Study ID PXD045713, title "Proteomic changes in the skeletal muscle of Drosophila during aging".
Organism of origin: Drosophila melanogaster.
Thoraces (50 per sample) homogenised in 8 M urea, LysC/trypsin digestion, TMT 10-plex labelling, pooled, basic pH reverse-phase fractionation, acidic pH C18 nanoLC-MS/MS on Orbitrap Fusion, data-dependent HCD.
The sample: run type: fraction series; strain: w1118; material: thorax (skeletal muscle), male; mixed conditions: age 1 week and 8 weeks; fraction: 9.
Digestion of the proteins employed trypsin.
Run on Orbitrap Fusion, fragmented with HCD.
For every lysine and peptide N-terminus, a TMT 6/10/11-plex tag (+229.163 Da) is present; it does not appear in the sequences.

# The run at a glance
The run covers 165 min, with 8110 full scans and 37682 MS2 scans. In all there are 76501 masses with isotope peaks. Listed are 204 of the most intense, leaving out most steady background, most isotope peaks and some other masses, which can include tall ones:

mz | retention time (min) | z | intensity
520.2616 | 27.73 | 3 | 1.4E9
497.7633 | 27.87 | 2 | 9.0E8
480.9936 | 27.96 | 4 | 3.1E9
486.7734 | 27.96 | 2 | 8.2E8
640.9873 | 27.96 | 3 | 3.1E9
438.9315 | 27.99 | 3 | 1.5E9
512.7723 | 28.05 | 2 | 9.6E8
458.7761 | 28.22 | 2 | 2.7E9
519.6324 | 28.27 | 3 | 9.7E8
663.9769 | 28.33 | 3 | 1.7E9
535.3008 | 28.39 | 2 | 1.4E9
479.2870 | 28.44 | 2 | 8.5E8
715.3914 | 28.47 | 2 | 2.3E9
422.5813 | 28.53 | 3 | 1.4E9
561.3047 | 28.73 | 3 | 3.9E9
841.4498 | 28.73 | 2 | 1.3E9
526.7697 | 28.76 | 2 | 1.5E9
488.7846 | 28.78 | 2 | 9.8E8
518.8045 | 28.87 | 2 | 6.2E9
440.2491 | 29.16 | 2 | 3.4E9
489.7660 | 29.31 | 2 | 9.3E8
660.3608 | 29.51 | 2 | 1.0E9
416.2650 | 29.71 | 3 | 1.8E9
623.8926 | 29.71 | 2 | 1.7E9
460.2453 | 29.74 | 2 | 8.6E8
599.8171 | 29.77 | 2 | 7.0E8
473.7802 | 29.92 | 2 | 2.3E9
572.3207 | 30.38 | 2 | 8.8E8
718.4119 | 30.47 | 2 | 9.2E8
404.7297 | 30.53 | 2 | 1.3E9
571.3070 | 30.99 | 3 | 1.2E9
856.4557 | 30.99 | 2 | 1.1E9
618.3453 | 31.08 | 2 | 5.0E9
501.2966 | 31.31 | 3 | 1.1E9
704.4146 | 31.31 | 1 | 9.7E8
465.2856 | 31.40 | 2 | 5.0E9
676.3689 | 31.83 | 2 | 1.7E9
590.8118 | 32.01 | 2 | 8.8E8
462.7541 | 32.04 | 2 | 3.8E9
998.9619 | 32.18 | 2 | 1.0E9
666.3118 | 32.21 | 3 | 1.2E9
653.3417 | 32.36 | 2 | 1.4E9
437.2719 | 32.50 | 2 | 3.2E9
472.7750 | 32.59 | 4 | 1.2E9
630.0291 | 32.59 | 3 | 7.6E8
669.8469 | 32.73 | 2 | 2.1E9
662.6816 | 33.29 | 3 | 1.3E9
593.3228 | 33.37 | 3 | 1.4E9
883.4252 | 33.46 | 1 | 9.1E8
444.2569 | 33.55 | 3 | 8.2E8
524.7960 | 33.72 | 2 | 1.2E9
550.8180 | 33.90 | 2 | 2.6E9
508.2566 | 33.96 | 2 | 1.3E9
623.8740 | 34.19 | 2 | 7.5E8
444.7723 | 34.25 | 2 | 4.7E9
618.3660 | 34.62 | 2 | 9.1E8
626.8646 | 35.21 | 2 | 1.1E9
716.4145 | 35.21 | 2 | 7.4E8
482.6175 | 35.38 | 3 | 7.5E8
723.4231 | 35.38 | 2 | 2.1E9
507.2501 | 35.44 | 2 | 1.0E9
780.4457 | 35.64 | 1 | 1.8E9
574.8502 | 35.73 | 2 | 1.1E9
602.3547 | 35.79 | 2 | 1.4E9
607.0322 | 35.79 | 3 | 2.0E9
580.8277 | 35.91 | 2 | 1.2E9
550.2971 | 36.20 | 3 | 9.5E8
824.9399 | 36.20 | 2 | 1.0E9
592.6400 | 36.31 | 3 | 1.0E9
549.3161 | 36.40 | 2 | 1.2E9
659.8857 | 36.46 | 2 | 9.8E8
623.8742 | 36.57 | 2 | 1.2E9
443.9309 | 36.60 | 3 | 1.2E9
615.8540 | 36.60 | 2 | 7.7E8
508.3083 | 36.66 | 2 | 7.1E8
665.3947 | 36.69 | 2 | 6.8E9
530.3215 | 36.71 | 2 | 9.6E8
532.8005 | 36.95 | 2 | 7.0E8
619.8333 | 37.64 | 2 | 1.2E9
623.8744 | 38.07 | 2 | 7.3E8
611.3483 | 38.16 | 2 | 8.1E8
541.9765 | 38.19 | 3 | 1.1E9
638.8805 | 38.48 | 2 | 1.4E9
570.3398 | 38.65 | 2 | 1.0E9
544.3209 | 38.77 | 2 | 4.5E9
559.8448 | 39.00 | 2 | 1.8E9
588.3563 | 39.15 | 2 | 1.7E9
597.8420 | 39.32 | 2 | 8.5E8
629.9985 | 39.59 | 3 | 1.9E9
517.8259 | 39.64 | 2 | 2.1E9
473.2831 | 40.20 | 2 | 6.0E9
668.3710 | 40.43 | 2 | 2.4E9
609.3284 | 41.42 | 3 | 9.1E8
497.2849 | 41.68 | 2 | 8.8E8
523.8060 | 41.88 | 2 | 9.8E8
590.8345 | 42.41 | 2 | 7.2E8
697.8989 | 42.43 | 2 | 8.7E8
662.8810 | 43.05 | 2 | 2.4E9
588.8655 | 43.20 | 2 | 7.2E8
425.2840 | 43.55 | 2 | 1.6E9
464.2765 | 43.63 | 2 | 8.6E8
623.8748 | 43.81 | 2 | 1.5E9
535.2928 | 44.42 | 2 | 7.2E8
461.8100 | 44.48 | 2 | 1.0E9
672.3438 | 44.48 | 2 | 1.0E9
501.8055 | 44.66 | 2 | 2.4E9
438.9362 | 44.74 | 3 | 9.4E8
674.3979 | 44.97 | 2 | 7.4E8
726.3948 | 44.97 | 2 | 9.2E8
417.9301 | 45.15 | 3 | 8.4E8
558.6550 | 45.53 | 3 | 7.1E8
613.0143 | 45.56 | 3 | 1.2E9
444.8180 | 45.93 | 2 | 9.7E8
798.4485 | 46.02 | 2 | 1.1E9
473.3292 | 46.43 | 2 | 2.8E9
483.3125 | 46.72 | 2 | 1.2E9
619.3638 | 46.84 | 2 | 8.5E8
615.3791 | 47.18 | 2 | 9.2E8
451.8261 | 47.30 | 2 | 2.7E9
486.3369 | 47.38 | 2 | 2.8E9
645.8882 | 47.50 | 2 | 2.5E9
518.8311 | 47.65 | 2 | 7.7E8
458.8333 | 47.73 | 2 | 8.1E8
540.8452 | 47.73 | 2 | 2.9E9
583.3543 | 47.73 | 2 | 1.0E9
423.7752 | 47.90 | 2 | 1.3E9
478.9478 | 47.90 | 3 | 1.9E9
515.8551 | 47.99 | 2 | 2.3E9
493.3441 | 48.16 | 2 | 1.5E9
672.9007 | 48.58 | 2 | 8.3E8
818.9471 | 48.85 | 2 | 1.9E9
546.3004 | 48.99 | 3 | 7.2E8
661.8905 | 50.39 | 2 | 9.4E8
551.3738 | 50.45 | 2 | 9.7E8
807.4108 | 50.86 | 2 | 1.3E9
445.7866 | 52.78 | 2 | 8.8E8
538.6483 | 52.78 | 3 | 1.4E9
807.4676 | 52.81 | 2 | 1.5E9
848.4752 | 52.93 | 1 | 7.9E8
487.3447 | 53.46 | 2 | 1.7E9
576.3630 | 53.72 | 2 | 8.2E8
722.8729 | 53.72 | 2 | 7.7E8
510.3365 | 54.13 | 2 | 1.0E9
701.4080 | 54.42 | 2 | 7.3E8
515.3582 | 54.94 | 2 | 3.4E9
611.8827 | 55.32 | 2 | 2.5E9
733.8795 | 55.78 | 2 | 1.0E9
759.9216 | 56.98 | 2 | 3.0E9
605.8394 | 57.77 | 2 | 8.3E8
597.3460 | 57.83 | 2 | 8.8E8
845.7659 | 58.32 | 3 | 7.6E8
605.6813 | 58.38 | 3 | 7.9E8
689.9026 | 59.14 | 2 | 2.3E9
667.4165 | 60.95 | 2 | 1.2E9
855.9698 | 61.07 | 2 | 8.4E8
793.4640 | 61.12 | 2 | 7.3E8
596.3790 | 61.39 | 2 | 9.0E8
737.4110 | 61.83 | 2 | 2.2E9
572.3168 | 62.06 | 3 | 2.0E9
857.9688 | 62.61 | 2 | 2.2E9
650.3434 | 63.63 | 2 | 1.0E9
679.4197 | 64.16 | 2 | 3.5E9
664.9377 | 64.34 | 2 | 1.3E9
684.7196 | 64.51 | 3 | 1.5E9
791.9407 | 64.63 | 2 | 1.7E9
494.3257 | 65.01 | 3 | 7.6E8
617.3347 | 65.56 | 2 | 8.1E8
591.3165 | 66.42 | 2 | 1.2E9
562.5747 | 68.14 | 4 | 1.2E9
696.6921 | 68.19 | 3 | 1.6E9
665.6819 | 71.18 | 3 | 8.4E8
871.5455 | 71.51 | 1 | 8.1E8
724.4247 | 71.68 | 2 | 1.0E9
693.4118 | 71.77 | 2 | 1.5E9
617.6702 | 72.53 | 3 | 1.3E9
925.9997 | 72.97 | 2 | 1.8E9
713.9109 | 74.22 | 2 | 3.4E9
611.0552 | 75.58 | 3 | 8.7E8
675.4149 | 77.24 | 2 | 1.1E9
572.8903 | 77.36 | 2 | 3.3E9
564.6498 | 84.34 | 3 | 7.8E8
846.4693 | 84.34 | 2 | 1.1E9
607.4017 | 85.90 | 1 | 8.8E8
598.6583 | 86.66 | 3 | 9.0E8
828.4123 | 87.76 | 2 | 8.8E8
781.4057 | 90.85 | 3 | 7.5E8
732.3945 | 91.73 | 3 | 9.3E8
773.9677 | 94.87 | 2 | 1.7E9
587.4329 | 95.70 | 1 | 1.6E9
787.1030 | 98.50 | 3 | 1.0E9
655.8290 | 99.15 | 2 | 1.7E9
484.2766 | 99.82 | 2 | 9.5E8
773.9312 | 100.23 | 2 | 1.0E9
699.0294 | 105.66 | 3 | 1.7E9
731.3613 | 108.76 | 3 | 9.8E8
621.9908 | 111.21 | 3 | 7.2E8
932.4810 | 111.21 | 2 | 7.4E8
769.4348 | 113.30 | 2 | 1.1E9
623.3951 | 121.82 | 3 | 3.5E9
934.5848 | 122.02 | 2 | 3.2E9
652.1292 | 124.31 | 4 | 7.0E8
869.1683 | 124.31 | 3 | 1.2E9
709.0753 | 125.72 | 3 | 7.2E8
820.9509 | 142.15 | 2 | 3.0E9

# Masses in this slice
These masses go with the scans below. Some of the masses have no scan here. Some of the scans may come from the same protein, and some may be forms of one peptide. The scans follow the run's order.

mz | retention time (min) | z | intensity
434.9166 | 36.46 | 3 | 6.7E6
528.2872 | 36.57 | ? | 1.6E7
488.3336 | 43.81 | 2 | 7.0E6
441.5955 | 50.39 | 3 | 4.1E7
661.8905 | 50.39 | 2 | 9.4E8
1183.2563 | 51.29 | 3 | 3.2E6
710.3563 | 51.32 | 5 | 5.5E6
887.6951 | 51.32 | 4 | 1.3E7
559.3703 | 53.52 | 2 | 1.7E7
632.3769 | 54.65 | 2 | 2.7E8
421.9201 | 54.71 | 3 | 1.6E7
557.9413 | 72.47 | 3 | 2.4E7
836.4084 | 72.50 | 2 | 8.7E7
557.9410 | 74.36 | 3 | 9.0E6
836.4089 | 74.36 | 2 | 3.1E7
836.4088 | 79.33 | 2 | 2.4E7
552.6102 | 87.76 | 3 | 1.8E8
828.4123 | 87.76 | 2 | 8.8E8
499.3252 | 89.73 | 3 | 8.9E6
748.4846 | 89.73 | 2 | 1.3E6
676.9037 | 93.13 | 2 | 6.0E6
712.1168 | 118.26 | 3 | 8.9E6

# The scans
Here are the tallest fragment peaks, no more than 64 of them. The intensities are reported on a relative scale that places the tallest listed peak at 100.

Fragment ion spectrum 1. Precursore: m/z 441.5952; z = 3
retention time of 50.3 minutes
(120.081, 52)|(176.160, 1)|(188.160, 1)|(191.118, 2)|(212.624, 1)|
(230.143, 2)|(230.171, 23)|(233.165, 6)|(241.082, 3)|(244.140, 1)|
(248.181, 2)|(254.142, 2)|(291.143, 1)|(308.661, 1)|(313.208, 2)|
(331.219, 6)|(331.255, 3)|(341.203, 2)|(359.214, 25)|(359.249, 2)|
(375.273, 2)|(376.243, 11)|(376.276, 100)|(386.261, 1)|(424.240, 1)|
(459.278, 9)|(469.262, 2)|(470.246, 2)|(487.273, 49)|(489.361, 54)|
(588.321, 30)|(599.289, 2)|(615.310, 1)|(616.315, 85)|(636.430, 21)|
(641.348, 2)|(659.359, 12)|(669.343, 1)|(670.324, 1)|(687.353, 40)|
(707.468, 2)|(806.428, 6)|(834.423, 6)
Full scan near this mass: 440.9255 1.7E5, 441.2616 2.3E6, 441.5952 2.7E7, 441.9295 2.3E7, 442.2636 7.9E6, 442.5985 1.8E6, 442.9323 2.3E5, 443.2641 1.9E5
Peaks accounted for: 120.081 (imm(F)), 230.171 (tag ion), 331.219 (a1), 359.214 (b1), 359.249 (y1-NH3), 376.276 (y1), 459.278 (a2), 469.262 (b2-H2O), 470.246 (b2-NH3), 487.273 (b2), 489.361 (y2), 588.321 (a3), 599.289 (b3-NH3), 616.315 (b3), 636.430 (y3), 659.359 (a4), 669.343 (b4-H2O), 670.324 (b4-NH3), 687.353 (b4), 707.468 (y4), 806.428 (a5), 834.423 (b5)
Proposed peptides:
1. EQEAFIK, 99%

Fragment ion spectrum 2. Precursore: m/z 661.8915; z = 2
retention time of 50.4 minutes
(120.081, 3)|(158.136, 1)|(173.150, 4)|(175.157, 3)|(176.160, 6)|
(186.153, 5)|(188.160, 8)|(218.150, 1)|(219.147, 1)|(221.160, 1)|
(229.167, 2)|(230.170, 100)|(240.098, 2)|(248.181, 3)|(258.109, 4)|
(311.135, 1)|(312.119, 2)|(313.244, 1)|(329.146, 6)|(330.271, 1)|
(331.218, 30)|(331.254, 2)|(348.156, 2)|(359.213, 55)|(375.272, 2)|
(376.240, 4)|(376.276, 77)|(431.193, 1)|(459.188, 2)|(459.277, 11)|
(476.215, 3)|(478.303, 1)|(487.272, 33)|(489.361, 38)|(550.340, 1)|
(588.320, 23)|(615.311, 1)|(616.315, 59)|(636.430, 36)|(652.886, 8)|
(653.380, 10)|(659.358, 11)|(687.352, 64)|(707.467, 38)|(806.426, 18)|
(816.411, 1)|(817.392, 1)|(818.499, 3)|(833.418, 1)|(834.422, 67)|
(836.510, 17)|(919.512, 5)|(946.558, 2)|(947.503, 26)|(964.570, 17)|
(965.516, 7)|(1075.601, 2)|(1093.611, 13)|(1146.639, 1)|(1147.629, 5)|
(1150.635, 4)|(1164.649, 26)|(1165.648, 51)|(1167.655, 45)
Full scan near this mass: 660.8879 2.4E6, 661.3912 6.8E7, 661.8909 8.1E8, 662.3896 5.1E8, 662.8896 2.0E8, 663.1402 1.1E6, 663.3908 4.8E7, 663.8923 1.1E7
The same neutral mass as scan 1, at another charge and at about the same time. The peaks in common include that scan's b2, b3, b4, b5, y1, y2, y3 and y4.
Peaks accounted for: 120.081 (imm(F)), 230.170 (tag ion), 240.098 (internal QE-H2O), 258.109 (internal QE), 311.135 (internal QEA-H2O), 329.146 (internal QEA), 331.218 (a1), 348.156 (internal EAF), 359.213 (b1), 376.276 (y1), 459.277 (a2), 476.215 (internal QEAF), 487.272 (b2), 489.361 (y2), 588.320 (a3), 616.315 (b3), 636.430 (y3), 652.886 (p-H2O++), 653.380 (p-NH3++), 659.358 (a4), 687.352 (b4), 707.467 (y4), 806.426 (a5), 816.411 (b5-H2O), 817.392 (b5-NH3), 818.499 (y5-H2O), 834.422 (b5), 836.510 (y5), 919.512 (a6), 946.558 (y6-H2O), 947.503 (b6), 964.570 (y6)
Proposed peptides:
1. EQEAFIK, 99%

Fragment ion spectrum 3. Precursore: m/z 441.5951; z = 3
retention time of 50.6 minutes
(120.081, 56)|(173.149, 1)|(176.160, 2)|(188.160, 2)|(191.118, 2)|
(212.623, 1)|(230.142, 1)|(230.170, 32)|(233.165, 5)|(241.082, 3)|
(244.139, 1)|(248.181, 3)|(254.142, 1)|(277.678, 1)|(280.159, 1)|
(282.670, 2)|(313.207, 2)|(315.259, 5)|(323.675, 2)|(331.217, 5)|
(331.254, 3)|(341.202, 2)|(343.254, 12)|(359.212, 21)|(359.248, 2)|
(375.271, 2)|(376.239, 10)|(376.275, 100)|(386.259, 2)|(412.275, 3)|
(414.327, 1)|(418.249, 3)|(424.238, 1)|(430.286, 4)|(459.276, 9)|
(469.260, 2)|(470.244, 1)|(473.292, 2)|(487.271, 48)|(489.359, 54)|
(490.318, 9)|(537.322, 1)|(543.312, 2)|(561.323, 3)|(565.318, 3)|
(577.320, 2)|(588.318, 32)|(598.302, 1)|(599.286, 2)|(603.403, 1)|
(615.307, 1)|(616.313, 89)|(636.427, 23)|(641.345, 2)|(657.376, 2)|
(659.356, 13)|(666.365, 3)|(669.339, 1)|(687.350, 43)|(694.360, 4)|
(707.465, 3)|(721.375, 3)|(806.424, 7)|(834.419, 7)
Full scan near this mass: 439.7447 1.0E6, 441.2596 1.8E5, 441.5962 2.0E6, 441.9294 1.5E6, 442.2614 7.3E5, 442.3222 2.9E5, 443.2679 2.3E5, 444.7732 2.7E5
The same precursor as scan 1 and at about the same time. The peaks in common include scan 1's b2, b3, b4, b5, y1, y2, y3 and y4.
Peaks accounted for: 120.081 (imm(F)), 230.170 (tag ion), 331.217 (a1), 359.212 (b1), 359.248 (y1-NH3), 376.275 (y1), 459.276 (a2), 469.260 (b2-H2O), 470.244 (b2-NH3), 487.271 (b2), 489.359 (y2), 588.318 (a3), 598.302 (b3-H2O), 599.286 (b3-NH3), 616.313 (b3), 636.427 (y3), 659.356 (a4), 669.339 (b4-H2O), 687.350 (b4), 707.465 (y4), 806.424 (a5), 834.419 (b5)
Proposed peptides:
1. EQEAFIK, 99%

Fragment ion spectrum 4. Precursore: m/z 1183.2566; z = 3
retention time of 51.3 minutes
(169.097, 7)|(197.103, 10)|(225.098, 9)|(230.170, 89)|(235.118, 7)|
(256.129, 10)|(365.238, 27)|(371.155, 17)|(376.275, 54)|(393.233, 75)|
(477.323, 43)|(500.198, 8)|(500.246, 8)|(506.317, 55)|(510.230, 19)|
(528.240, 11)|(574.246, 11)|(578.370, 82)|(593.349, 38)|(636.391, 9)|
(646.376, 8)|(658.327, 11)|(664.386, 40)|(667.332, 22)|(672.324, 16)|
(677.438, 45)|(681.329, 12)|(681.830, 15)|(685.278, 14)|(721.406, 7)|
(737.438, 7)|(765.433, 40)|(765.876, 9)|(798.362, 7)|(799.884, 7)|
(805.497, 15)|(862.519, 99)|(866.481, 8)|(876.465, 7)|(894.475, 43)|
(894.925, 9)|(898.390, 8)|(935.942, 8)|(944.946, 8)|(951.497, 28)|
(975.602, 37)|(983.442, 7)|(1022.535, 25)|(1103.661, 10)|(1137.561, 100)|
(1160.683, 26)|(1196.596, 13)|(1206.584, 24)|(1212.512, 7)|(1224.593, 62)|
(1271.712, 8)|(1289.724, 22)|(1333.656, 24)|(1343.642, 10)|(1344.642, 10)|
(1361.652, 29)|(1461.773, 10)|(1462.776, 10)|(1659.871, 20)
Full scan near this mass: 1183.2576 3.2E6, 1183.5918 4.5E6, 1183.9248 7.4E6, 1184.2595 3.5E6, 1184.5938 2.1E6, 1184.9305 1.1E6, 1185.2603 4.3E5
Peaks accounted for: 169.097 (internal PA), 197.103 (internal SH-CO), 225.098 (internal SH), 230.170 (tag ion), 235.118 (internal HP), 256.129 (internal PAS), 365.238 (a1), 371.155 (internal PTGD), 376.275 (y1), 393.233 (b1), 477.323 (y2), 500.198 (internal PTGDE), 506.317 (b2), 578.370 (y3), 593.349 (b3), 636.391 (a4), 646.376 (b4-H2O), 664.386 (b4), 672.324 (b11-H2O++), 677.438 (y4), 681.329 (b11++), 681.830 (b11++ iso1), 737.438 (a5), 765.433 (b5), 799.884 (b14-H2O++), 805.497 (y5), 862.519 (y6), 866.481 (a6), 876.465 (b6-H2O), 894.475 (b6), 935.942 (b18-H2O++), 944.946 (b18++), 951.497 (b7), 975.602 (y7), 1022.535 (b8), 1103.661 (y8), 1137.561 (b9), 1160.683 (y9), 1196.596 (a10), 1206.584 (b10-H2O), 1224.593 (b10), 1271.712 (y10-H2O), 1289.724 (y10), 1333.656 (a11), 1361.652 (b11), 1461.773 (y12), 1462.776 (y12 iso1), 1659.871 (y14)
Proposed peptides:
1. YISATEGADSHPASGGGTPTGDEGQIGQVTTK, 99%

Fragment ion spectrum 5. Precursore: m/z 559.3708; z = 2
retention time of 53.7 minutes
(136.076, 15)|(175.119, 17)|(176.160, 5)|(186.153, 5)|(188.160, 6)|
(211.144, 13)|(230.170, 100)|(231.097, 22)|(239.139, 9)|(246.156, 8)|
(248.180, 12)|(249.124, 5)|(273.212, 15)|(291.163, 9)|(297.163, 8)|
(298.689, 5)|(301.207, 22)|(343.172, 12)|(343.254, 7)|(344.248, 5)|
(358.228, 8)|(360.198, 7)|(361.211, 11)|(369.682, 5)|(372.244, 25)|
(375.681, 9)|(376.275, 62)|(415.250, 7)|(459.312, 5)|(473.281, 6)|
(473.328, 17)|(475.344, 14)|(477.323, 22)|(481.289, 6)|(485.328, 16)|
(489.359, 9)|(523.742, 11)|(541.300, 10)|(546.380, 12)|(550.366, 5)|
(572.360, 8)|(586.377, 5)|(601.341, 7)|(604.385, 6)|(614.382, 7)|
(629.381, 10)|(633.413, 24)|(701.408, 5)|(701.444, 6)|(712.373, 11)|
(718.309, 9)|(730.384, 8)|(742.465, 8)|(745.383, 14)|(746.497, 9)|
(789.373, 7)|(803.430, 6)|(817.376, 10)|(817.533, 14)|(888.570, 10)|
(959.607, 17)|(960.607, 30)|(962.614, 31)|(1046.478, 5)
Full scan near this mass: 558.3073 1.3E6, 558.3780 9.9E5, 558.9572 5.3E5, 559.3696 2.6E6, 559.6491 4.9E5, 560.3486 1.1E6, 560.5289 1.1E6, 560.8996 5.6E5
Peaks accounted for: 230.170 (tag ion), 273.212 (a1), 301.207 (b1), 344.248 (a2), 372.244 (b2), 376.275 (y1), 485.328 (b3), 489.359 (y2), 546.380 (y3), 550.366 (p-H2O++), 572.360 (b4), 629.381 (b5), 633.413 (y4), 742.465 (b6), 746.497 (y5), 817.533 (y6)
Proposed peptides:
1. AALSGLK, 99%

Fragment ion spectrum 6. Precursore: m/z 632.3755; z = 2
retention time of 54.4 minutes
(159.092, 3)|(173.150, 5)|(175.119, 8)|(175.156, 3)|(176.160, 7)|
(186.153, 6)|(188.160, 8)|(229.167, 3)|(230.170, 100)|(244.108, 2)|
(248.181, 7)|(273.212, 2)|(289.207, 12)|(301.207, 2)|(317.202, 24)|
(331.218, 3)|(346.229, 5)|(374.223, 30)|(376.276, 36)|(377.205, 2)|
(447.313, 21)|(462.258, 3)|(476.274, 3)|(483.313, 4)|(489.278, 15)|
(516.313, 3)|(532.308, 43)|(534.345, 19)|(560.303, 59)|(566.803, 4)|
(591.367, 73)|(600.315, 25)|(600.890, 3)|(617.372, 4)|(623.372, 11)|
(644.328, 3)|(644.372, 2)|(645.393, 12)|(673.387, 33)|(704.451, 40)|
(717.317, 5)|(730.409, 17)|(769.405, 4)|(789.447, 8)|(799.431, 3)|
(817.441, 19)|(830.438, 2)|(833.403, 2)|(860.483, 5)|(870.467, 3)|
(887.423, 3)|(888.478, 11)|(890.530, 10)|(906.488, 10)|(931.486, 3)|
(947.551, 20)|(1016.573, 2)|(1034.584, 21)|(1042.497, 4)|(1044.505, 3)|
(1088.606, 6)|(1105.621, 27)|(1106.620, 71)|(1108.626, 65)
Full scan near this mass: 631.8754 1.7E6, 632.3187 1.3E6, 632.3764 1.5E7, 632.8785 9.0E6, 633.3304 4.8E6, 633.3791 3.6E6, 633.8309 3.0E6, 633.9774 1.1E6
Peaks accounted for: 159.092 (imm(W)), 230.170 (tag ion), 244.108 (internal GW), 289.207 (a1), 317.202 (b1), 346.229 (a2), 374.223 (b2), 376.276 (y1), 447.313 (y2), 532.308 (a3), 534.345 (y3), 560.303 (b3), 591.367 (y4), 623.372 (p-H2O++), 645.393 (a4), 673.387 (b4), 704.451 (y5), 730.409 (b5), 789.447 (a6), 799.431 (b6-H2O), 817.441 (b6), 860.483 (a7), 870.467 (b7-H2O), 888.478 (b7), 890.530 (y6), 947.551 (y7)
Proposed peptides:
1. SGWLGSAK, 99%

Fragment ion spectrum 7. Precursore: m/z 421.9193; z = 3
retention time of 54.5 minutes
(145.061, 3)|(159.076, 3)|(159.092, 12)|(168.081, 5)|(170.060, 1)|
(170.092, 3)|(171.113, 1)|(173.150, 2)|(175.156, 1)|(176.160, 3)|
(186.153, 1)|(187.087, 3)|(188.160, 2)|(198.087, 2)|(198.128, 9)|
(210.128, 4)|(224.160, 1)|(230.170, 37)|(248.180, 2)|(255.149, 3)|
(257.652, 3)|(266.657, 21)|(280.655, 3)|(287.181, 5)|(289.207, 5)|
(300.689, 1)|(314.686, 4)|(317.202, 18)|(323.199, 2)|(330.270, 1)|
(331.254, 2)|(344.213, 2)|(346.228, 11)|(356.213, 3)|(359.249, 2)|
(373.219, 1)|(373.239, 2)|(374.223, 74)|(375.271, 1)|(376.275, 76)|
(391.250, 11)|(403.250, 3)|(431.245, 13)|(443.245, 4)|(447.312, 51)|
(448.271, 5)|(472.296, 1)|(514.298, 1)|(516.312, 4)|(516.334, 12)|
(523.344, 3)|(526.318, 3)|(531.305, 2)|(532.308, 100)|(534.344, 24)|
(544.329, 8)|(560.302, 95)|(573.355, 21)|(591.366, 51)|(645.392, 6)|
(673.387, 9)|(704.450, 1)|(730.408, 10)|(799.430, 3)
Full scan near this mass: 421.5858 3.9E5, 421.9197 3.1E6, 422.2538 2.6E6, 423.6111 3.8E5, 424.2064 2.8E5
The same neutral mass as scan 6, in a different charge state and at about the same time. Recurring here: that scan's b3, b4, b5, y1, y2, y3, y4 and y5.
Peaks accounted for: 145.061 (internal GS), 159.076 (internal SA), 159.092 (imm(W)), 171.113 (internal LG), 224.160 (y2++), 230.170 (tag ion), 287.181 (y4-H2O++), 289.207 (a1), 317.202 (b1), 344.213 (y5-NH3++), 346.228 (a2), 356.213 (b2-H2O), 359.249 (y1-NH3), 374.223 (b2), 376.275 (y1), 447.312 (y2), 516.334 (y3-H2O), 532.308 (a3), 534.344 (y3), 560.302 (b3), 573.355 (y4-H2O), 591.366 (y4), 645.392 (a4), 673.387 (b4), 704.450 (y5), 730.408 (b5), 799.430 (b6-H2O)
Proposed peptides:
1. SGWLGSAK, 99%

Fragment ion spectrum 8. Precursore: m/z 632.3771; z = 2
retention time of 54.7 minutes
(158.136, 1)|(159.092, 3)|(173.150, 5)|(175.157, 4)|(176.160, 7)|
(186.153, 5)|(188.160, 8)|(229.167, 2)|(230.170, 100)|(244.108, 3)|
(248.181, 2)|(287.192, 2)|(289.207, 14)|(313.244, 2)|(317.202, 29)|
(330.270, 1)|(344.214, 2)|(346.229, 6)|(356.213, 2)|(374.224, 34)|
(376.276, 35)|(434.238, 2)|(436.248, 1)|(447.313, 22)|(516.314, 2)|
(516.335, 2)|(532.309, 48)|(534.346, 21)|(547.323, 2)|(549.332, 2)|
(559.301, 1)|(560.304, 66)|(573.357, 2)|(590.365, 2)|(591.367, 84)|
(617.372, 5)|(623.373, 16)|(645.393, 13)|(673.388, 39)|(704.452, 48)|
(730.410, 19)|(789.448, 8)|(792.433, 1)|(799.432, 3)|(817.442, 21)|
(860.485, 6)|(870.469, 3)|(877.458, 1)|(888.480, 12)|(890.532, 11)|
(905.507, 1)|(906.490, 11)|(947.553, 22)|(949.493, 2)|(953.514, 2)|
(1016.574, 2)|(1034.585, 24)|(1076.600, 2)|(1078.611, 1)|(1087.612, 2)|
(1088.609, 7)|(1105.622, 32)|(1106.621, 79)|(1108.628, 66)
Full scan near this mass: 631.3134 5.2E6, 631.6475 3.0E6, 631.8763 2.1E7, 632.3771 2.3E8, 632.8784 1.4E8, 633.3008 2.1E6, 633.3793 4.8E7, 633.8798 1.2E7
The same precursor as scan 6 and at about the same time. Shared peaks include scan 6's b7, y1, y2, y3, y4, y5, y6 and y7.
Peaks accounted for: 159.092 (imm(W)), 230.170 (tag ion), 244.108 (internal GW), 289.207 (a1), 317.202 (b1), 344.214 (y5-NH3++), 346.229 (a2), 356.213 (b2-H2O), 374.224 (b2), 376.276 (y1), 447.313 (y2), 516.335 (y3-H2O), 532.309 (a3), 534.346 (y3), 560.304 (b3), 573.357 (y4-H2O), 591.367 (y4), 623.373 (p-H2O++), 645.393 (a4), 673.388 (b4), 704.452 (y5), 730.410 (b5), 789.448 (a6), 799.432 (b6-H2O), 817.442 (b6), 860.485 (a7), 870.469 (b7-H2O), 888.480 (b7), 890.532 (y6), 947.553 (y7)
Proposed peptides:
1. SGWLGSAK, 99%

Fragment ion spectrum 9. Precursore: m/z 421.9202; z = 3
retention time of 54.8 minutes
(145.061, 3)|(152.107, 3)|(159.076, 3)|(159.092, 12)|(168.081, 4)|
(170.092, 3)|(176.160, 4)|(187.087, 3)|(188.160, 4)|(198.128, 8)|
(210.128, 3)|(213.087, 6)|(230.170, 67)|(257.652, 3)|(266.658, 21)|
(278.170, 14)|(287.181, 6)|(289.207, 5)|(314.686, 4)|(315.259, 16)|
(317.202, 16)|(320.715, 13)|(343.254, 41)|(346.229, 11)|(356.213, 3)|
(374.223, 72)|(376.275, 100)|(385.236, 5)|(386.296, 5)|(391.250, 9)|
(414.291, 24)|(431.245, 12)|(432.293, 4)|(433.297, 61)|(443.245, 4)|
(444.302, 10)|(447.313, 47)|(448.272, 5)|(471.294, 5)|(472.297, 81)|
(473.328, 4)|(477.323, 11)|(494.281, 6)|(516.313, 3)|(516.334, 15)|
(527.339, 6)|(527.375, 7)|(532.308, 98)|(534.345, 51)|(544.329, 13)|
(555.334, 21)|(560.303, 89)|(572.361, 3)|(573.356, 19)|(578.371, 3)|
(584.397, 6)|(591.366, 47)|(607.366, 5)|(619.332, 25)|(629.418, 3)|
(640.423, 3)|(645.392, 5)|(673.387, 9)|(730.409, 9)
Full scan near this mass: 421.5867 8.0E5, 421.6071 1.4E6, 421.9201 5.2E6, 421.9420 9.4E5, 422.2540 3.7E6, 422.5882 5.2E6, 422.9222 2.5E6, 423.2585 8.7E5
Same neutral mass as scan 8, in a different charge state and at about the same time. The peaks in common include that scan's b2, b3, b4, b5, y1, y2, y3 and y4.
Peaks accounted for: 145.061 (internal GS), 159.076 (internal SA), 159.092 (imm(W)), 230.170 (tag ion), 287.181 (y4-H2O++), 289.207 (a1), 317.202 (b1), 346.229 (a2), 356.213 (b2-H2O), 374.223 (b2), 376.275 (y1), 447.313 (y2), 516.334 (y3-H2O), 532.308 (a3), 534.345 (y3), 560.303 (b3), 573.356 (y4-H2O), 591.366 (y4), 645.392 (a4), 673.387 (b4), 730.409 (b5)
Proposed peptides:
1. SGWLGSAK, 99%

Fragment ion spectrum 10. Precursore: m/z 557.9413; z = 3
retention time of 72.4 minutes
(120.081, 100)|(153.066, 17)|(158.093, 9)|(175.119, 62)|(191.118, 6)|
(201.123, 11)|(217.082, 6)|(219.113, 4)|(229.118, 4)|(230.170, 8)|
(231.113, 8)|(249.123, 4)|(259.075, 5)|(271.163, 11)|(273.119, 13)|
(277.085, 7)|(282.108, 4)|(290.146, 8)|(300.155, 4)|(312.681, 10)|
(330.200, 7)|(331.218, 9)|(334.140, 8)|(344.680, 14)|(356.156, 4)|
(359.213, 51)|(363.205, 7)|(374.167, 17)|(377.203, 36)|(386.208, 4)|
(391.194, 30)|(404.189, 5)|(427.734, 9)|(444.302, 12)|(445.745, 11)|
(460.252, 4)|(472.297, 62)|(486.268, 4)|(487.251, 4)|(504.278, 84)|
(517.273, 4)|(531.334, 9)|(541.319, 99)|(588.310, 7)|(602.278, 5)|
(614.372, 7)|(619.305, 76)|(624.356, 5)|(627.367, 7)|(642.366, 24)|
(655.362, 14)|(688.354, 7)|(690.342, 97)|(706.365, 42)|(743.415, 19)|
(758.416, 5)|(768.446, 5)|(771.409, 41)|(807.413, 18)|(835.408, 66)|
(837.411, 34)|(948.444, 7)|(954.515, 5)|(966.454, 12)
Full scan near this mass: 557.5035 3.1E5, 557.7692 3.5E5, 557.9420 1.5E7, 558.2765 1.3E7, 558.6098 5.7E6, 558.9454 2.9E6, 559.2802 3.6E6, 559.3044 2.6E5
Peaks accounted for: 120.081 (imm(F)), 158.093 (y1-NH3), 175.119 (y1), 191.118 (internal FA-CO), 201.123 (internal LS), 217.082 (internal TD), 219.113 (internal FA), 229.118 (internal DI), 230.170 (tag ion), 259.075 (internal M[+15.9949]E-H2O), 273.119 (y2-NH3), 277.085 (internal M[+15.9949]E), 290.146 (y2), 300.155 (internal ADI), 331.218 (a1), 334.140 (internal FAD), 359.213 (b1), 374.167 (y3-NH3), 391.194 (y3), 444.302 (a2), 472.297 (b2), 486.268 (y4-H2O), 487.251 (y4-NH3), 504.278 (y4), 531.334 (a3), 541.319 (b3-H2O), 602.278 (y5-NH3), 619.305 (y5), 642.366 (b4-CH4SO), 688.354 (b4-H2O), 690.342 (y6), 706.365 (b4), 771.409 (b5-CH4SO), 807.413 (a5), 835.408 (b5), 837.411 (y7), 948.444 (y8-H2O), 966.454 (y8)
Proposed peptides:
1. ELSM[+15.9949]EFADITDR, 99%

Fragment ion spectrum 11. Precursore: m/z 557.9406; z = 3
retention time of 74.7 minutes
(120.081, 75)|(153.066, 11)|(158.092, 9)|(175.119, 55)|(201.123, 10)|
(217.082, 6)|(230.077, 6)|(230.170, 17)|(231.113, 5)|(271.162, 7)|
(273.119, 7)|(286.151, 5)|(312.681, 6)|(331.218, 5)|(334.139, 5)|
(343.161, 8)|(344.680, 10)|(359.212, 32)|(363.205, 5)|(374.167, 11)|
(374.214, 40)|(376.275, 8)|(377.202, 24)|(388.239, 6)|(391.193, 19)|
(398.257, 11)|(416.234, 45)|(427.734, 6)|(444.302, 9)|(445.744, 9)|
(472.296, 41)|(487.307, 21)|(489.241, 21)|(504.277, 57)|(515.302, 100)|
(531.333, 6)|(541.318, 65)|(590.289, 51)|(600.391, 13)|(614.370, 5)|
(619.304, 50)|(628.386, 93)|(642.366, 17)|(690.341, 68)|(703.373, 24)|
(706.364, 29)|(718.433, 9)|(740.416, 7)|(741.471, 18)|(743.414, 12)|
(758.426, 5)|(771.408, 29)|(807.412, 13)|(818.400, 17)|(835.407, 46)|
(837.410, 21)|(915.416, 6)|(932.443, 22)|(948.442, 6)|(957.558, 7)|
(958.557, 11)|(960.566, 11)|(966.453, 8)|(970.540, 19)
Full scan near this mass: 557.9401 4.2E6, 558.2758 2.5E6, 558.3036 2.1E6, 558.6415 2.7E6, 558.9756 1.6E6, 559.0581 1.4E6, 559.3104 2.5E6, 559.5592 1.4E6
Same precursor as scan 10, but 2 min later. Shared peaks include that scan's b5, y1, y3, y4, y5, y6, y7 and y8.
Peaks accounted for: 120.081 (imm(F)), 158.092 (y1-NH3), 175.119 (y1), 201.123 (internal LS), 217.082 (internal TD), 230.170 (tag ion), 273.119 (y2-NH3), 331.218 (a1), 334.139 (internal FAD), 359.212 (b1), 374.167 (y3-NH3), 391.193 (y3), 444.302 (a2), 472.296 (b2), 504.277 (y4), 531.333 (a3), 541.318 (b3-H2O), 619.304 (y5), 642.366 (b4-CH4SO), 690.341 (y6), 706.364 (b4), 771.408 (b5-CH4SO), 807.412 (a5), 835.407 (b5), 837.410 (y7), 948.442 (y8-H2O), 966.453 (y8)
Proposed peptides:
1. ELSM[+15.9949]EFADITDR, 99%

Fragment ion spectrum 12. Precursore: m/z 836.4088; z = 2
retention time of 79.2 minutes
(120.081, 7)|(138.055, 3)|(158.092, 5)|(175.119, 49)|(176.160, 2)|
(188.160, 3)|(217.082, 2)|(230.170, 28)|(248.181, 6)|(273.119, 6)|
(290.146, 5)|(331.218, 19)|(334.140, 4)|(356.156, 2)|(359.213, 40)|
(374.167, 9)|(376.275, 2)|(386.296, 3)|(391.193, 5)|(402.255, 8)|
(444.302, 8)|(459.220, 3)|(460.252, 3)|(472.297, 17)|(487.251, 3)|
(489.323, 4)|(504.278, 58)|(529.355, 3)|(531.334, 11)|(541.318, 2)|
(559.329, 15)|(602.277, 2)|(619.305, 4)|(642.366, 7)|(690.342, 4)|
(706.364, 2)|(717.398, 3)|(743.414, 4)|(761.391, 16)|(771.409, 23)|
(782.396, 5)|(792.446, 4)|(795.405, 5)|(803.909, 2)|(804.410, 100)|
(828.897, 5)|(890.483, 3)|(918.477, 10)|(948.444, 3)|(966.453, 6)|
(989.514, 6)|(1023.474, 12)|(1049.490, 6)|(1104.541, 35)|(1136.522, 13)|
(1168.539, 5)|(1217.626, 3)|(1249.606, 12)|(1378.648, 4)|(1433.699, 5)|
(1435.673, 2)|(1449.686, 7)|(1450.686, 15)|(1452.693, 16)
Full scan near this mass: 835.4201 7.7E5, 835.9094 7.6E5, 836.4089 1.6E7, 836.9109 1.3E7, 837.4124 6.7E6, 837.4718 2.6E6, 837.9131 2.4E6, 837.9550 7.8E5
The same neutral mass as scan 10, at another charge, but 7 min later. The peaks in common include scan 10's b4, y1, y2, y3, y4, y5, y6 and y8.
Peaks accounted for: 120.081 (imm(F)), 158.092 (y1-NH3), 175.119 (y1), 217.082 (internal TD), 230.170 (tag ion), 273.119 (y2-NH3), 290.146 (y2), 331.218 (a1), 334.140 (internal FAD), 359.213 (b1), 374.167 (y3-NH3), 391.193 (y3), 444.302 (a2), 472.297 (b2), 487.251 (y4-NH3), 504.278 (y4), 531.334 (a3), 541.318 (b3-H2O), 559.329 (b3), 602.277 (y5-NH3), 619.305 (y5), 642.366 (b4-CH4SO), 690.342 (y6), 706.364 (b4), 771.409 (b5-CH4SO), 804.410 (p-CH4SO++), 918.477 (b6-CH4SO), 948.444 (y8-H2O), 966.453 (y8), 989.514 (b7-CH4SO), 1049.490 (y9-CH4SO), 1104.541 (b8-CH4SO), 1136.522 (y10-CH4SO), 1168.539 (b8), 1217.626 (b9-CH4SO), 1249.606 (y11-CH4SO), 1433.699 (b11-CH4SO)
Proposed peptides:
1. ELSM[+15.9949]EFADITDR, 99%

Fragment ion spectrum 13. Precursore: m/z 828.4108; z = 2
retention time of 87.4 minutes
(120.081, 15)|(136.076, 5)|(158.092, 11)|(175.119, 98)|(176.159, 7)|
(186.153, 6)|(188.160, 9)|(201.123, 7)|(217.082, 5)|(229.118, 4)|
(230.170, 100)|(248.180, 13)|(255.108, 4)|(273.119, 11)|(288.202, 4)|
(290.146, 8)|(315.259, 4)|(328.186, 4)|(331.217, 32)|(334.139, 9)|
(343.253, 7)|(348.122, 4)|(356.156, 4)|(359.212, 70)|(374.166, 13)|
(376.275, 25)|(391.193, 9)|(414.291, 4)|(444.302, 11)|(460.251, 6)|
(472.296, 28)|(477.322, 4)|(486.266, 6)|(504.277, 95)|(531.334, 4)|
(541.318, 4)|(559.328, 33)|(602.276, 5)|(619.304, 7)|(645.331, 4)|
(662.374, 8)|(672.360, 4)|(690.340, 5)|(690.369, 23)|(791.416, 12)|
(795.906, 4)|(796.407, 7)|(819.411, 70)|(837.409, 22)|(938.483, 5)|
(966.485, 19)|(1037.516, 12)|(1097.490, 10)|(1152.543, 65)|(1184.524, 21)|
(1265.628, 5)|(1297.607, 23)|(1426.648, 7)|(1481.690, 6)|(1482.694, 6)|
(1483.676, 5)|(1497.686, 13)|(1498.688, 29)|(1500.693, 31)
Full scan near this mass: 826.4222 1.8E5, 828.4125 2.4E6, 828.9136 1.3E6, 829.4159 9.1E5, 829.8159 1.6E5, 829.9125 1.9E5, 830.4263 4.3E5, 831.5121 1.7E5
Against scan 11, the neutral mass is about 15.99 Da lighter. Shared peaks include scan 11's b1, b2, y1, y3, y4, y5, y6 and y7. Moved by the same mass: that scan's b4 to 690.369, b5 to 819.411.
Peaks accounted for: 120.081 (imm(F)), 158.092 (y1-NH3), 175.119 (y1), 201.123 (internal LS), 217.082 (internal TD), 229.118 (internal DI), 230.170 (tag ion), 273.119 (y2-NH3), 290.146 (y2), 331.217 (a1), 334.139 (internal FAD), 348.122 (internal SME), 359.212 (b1), 374.166 (y3-NH3), 391.193 (y3), 444.302 (a2), 472.296 (b2), 486.266 (y4-H2O), 504.277 (y4), 531.334 (a3), 541.318 (b3-H2O), 559.328 (b3), 602.276 (y5-NH3), 619.304 (y5), 662.374 (a4), 672.360 (b4-H2O), 690.340 (y6), 690.369 (b4), 791.416 (a5), 819.411 (b5), 837.409 (y7), 938.483 (a6), 966.485 (b6), 1037.516 (b7), 1097.490 (y9), 1152.543 (b8), 1184.524 (y10), 1265.628 (b9), 1297.607 (y11), 1481.690 (b11), 1482.694 (b11 iso1)
Proposed peptides:
1. ELSMEFADITDR, 99%

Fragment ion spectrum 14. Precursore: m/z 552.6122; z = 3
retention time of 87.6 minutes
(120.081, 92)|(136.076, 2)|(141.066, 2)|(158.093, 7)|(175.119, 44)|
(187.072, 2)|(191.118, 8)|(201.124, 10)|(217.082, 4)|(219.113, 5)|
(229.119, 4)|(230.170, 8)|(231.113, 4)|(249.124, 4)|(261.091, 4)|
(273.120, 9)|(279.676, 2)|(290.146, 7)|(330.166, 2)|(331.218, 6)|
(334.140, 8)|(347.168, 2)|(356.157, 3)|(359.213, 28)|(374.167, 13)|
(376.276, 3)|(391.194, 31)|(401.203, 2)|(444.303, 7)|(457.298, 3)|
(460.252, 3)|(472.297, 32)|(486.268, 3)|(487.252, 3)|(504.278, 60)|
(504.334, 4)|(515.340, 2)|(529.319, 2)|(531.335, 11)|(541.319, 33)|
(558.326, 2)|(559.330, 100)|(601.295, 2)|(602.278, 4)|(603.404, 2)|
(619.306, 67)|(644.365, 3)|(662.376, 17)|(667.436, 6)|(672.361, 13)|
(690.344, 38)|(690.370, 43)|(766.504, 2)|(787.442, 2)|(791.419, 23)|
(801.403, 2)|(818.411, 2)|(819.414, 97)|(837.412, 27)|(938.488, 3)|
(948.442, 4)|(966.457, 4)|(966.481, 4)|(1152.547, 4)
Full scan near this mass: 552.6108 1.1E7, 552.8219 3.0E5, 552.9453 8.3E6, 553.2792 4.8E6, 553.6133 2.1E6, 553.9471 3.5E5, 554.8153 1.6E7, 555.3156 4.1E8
Same neutral mass as scan 13, in a different charge state and at about the same time. Shared peaks include that scan's b8, y1, y2, y3, y4, y5, y6 and y7.
Peaks accounted for: 120.081 (imm(F)), 158.093 (y1-NH3), 175.119 (y1), 187.072 (internal AD), 191.118 (internal FA-CO), 201.124 (internal LS), 217.082 (internal TD), 219.113 (internal FA), 229.119 (internal DI), 230.170 (tag ion), 261.091 (internal ME), 273.120 (y2-NH3), 290.146 (y2), 330.166 (internal DIT), 331.218 (a1), 334.140 (internal FAD), 359.213 (b1), 374.167 (y3-NH3), 391.194 (y3), 401.203 (internal ADIT), 444.303 (a2), 472.297 (b2), 486.268 (y4-H2O), 487.252 (y4-NH3), 504.278 (y4), 531.335 (a3), 541.319 (b3-H2O), 559.330 (b3), 601.295 (y5-H2O), 602.278 (y5-NH3), 619.306 (y5), 662.376 (a4), 672.361 (b4-H2O), 690.344 (y6), 690.370 (b4), 791.419 (a5), 801.403 (b5-H2O), 819.414 (b5), 837.412 (y7), 938.488 (a6), 948.442 (y8-H2O), 966.457 (y8), 966.481 (b6), 1152.547 (b8)
Proposed peptides:
1. ELSMEFADITDR, 99%

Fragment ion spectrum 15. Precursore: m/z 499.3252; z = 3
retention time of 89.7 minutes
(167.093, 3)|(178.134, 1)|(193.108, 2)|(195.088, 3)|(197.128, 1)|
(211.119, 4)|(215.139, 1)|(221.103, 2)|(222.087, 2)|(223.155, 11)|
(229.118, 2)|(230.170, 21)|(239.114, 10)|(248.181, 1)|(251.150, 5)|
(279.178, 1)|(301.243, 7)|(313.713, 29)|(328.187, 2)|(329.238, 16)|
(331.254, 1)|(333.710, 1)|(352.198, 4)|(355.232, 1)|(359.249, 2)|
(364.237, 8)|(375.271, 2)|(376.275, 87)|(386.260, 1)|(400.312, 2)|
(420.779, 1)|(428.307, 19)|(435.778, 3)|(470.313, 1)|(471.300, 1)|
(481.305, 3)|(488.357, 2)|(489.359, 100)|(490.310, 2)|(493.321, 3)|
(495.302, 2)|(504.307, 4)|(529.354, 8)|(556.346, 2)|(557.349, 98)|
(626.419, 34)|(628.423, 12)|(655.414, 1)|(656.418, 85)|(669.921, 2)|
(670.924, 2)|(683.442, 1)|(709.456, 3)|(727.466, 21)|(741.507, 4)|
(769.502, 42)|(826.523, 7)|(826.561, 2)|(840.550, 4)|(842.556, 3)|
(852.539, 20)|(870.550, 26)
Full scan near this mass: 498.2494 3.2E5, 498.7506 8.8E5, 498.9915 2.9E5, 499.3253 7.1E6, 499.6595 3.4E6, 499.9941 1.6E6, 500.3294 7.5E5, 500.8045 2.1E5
Peaks accounted for: 197.128 (internal LT-H2O), 211.119 (internal TH-CO), 215.139 (internal LT), 221.103 (internal TH-H2O), 223.155 (internal HI-CO), 229.118 (internal VE), 230.170 (tag ion), 239.114 (internal TH), 251.150 (internal HI), 301.243 (a1), 313.713 (y3++), 328.187 (internal VEV), 329.238 (b1), 352.198 (internal LTH), 355.232 (y4-H2O++), 359.249 (y1-NH3), 364.237 (y4++), 376.275 (y1), 400.312 (a2), 420.779 (y5++), 428.307 (b2), 470.313 (y6++), 489.359 (y2), 493.321 (p-H2O+++), 495.302 (b7-H2O++), 504.307 (b7++), 529.354 (a3), 557.349 (b3), 626.419 (y3), 628.423 (a4), 656.418 (b4), 709.456 (y4-H2O), 727.466 (y4), 741.507 (a5), 769.502 (b5), 840.550 (y5), 842.556 (a6), 852.539 (b6-H2O), 870.550 (b6)
Proposed peptides:
1. VVEVLTHIK, 99%

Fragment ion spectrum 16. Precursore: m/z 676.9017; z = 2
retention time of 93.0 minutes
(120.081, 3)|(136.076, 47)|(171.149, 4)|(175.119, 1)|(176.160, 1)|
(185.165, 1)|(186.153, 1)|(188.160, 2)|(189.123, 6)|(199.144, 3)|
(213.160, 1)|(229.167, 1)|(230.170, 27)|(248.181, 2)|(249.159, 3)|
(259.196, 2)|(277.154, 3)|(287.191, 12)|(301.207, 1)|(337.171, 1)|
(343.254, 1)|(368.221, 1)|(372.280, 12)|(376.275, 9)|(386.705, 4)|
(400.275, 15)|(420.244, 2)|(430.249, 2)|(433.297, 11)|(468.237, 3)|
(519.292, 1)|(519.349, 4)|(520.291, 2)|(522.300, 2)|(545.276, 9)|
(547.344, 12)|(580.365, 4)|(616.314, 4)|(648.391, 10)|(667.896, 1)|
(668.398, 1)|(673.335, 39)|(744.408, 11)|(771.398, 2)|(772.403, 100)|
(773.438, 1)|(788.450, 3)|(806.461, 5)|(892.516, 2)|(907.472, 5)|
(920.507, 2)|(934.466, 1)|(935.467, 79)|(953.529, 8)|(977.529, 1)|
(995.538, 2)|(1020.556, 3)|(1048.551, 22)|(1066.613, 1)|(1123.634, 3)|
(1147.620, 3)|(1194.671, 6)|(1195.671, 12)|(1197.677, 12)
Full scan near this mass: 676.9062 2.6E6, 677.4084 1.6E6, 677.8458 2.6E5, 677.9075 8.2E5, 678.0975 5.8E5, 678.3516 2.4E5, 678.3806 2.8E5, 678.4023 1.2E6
Peaks accounted for: 120.081 (imm(F)), 230.170 (tag ion), 259.196 (a1), 287.191 (b1), 372.280 (a2), 376.275 (y1), 400.275 (b2), 433.297 (y2), 519.349 (a3), 547.344 (b3), 580.365 (y3), 667.896 (p-H2O++), 668.398 (p-H2O++ iso1), 773.438 (b5), 788.450 (y5-H2O), 806.461 (y5), 892.516 (a6), 920.507 (b6), 953.529 (y6), 977.529 (b7), 1066.613 (y7)
Proposed peptides:
1. GIFEPFGK, 99%

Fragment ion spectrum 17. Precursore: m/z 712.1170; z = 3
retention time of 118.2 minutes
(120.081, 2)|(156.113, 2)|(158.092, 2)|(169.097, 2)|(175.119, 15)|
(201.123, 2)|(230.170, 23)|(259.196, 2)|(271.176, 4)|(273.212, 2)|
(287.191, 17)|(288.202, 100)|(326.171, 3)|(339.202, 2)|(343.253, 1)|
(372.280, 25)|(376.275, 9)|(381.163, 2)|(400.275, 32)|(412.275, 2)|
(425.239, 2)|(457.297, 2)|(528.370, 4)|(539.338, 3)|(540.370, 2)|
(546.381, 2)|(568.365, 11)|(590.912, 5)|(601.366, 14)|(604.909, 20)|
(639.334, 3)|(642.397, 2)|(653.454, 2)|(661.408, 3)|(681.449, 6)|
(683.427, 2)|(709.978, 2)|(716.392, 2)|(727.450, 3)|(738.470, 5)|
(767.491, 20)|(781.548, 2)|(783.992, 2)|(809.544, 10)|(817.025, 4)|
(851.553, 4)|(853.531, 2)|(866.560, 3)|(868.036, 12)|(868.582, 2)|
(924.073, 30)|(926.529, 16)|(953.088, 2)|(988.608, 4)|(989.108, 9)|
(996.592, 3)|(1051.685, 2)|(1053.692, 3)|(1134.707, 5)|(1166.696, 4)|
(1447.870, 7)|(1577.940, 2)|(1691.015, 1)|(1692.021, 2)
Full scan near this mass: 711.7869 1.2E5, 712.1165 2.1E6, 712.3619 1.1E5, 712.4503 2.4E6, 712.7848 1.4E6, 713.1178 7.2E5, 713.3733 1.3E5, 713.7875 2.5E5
Peaks accounted for: 158.092 (y1-NH3), 169.097 (internal PA), 175.119 (y1), 230.170 (tag ion), 259.196 (a1), 271.176 (y2-NH3), 287.191 (b1), 288.202 (y2), 326.171 (internal PID), 339.202 (internal PAIG), 372.280 (a2), 400.275 (b2), 425.239 (internal PIDV), 528.370 (internal GLK), 540.370 (a4), 568.365 (b4), 601.366 (y5), 604.909 (b8++), 639.334 (internal PIDVVD), 642.397 (y9++), 653.454 (a5), 681.449 (b5), 683.427 (internal KPID), 709.978 (b10++), 716.392 (y6), 727.450 (y11++), 738.470 (b6), 767.491 (b11++), 783.992 (y12++), 809.544 (internal PAIGLK), 817.025 (b12++), 851.553 (b7), 866.560 (b13++), 868.036 (y14++), 924.073 (b14++), 926.529 (y8)
Proposed peptides:
1. GIPAIGLKPIDVVDIR, 99%

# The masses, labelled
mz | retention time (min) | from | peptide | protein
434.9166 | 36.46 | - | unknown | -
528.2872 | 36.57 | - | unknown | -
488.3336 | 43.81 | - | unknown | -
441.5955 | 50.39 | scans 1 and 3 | EQEAFIK | Sap47 (or a close relative)
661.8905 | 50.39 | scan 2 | EQEAFIK | Sap47 (or a close relative)
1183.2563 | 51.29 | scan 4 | YISATEGADSHPASGGGTPTGDEGQIGQVTTK | Sap47 (or a close relative)
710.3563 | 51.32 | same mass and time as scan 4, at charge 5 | YISATEGADSHPASGGGTPTGDEGQIGQVTTK | Sap47 (or a close relative)
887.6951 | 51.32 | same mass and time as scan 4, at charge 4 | YISATEGADSHPASGGGTPTGDEGQIGQVTTK | Sap47 (or a close relative)
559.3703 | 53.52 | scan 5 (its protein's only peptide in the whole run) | AALSGLK | IntS1 (rests on one peptide)
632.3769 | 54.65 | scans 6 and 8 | SGWLGSAK | Sap47 (or a close relative)
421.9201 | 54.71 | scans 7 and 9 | SGWLGSAK | Sap47 (or a close relative)
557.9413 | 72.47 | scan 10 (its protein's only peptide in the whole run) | ELSM[+15.9949]EFADITDR | ND-23 (rests on one peptide)
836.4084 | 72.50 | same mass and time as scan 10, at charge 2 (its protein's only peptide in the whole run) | ELSM[+15.9949]EFADITDR | ND-23 (rests on one peptide)
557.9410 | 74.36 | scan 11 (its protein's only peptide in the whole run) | ELSM[+15.9949]EFADITDR | ND-23 (rests on one peptide)
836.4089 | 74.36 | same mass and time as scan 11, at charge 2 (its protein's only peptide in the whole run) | ELSM[+15.9949]EFADITDR | ND-23 (rests on one peptide)
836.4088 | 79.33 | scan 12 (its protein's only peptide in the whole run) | ELSM[+15.9949]EFADITDR | ND-23 (rests on one peptide)
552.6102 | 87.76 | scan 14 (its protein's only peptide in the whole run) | ELSMEFADITDR | ND-23 (rests on one peptide)
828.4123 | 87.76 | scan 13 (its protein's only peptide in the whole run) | ELSMEFADITDR | ND-23 (rests on one peptide)
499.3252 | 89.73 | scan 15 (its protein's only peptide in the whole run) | VVEVLTHIK | CG8858 (rests on one peptide)
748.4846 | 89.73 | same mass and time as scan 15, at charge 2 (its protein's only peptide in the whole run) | VVEVLTHIK | CG8858 (rests on one peptide)
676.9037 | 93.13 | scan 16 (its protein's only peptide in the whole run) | GIFEPFGK | Caper (rests on one peptide)
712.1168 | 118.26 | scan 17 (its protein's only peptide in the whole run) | GIPAIGLKPIDVVDIR | GH08336p (Q8MSJ6) (rests on one peptide)

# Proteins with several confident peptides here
- Scans 1, 2, 3, 4, 6, 7, 8 and 9: 3 peptides of Isoform F of Synapse-associated protein of 47 kDa (Sap47, Q960T2-4). These scans cover residues 72-79, 153-184 and 223-229 of its 351 residues. Each could also come from a close relative.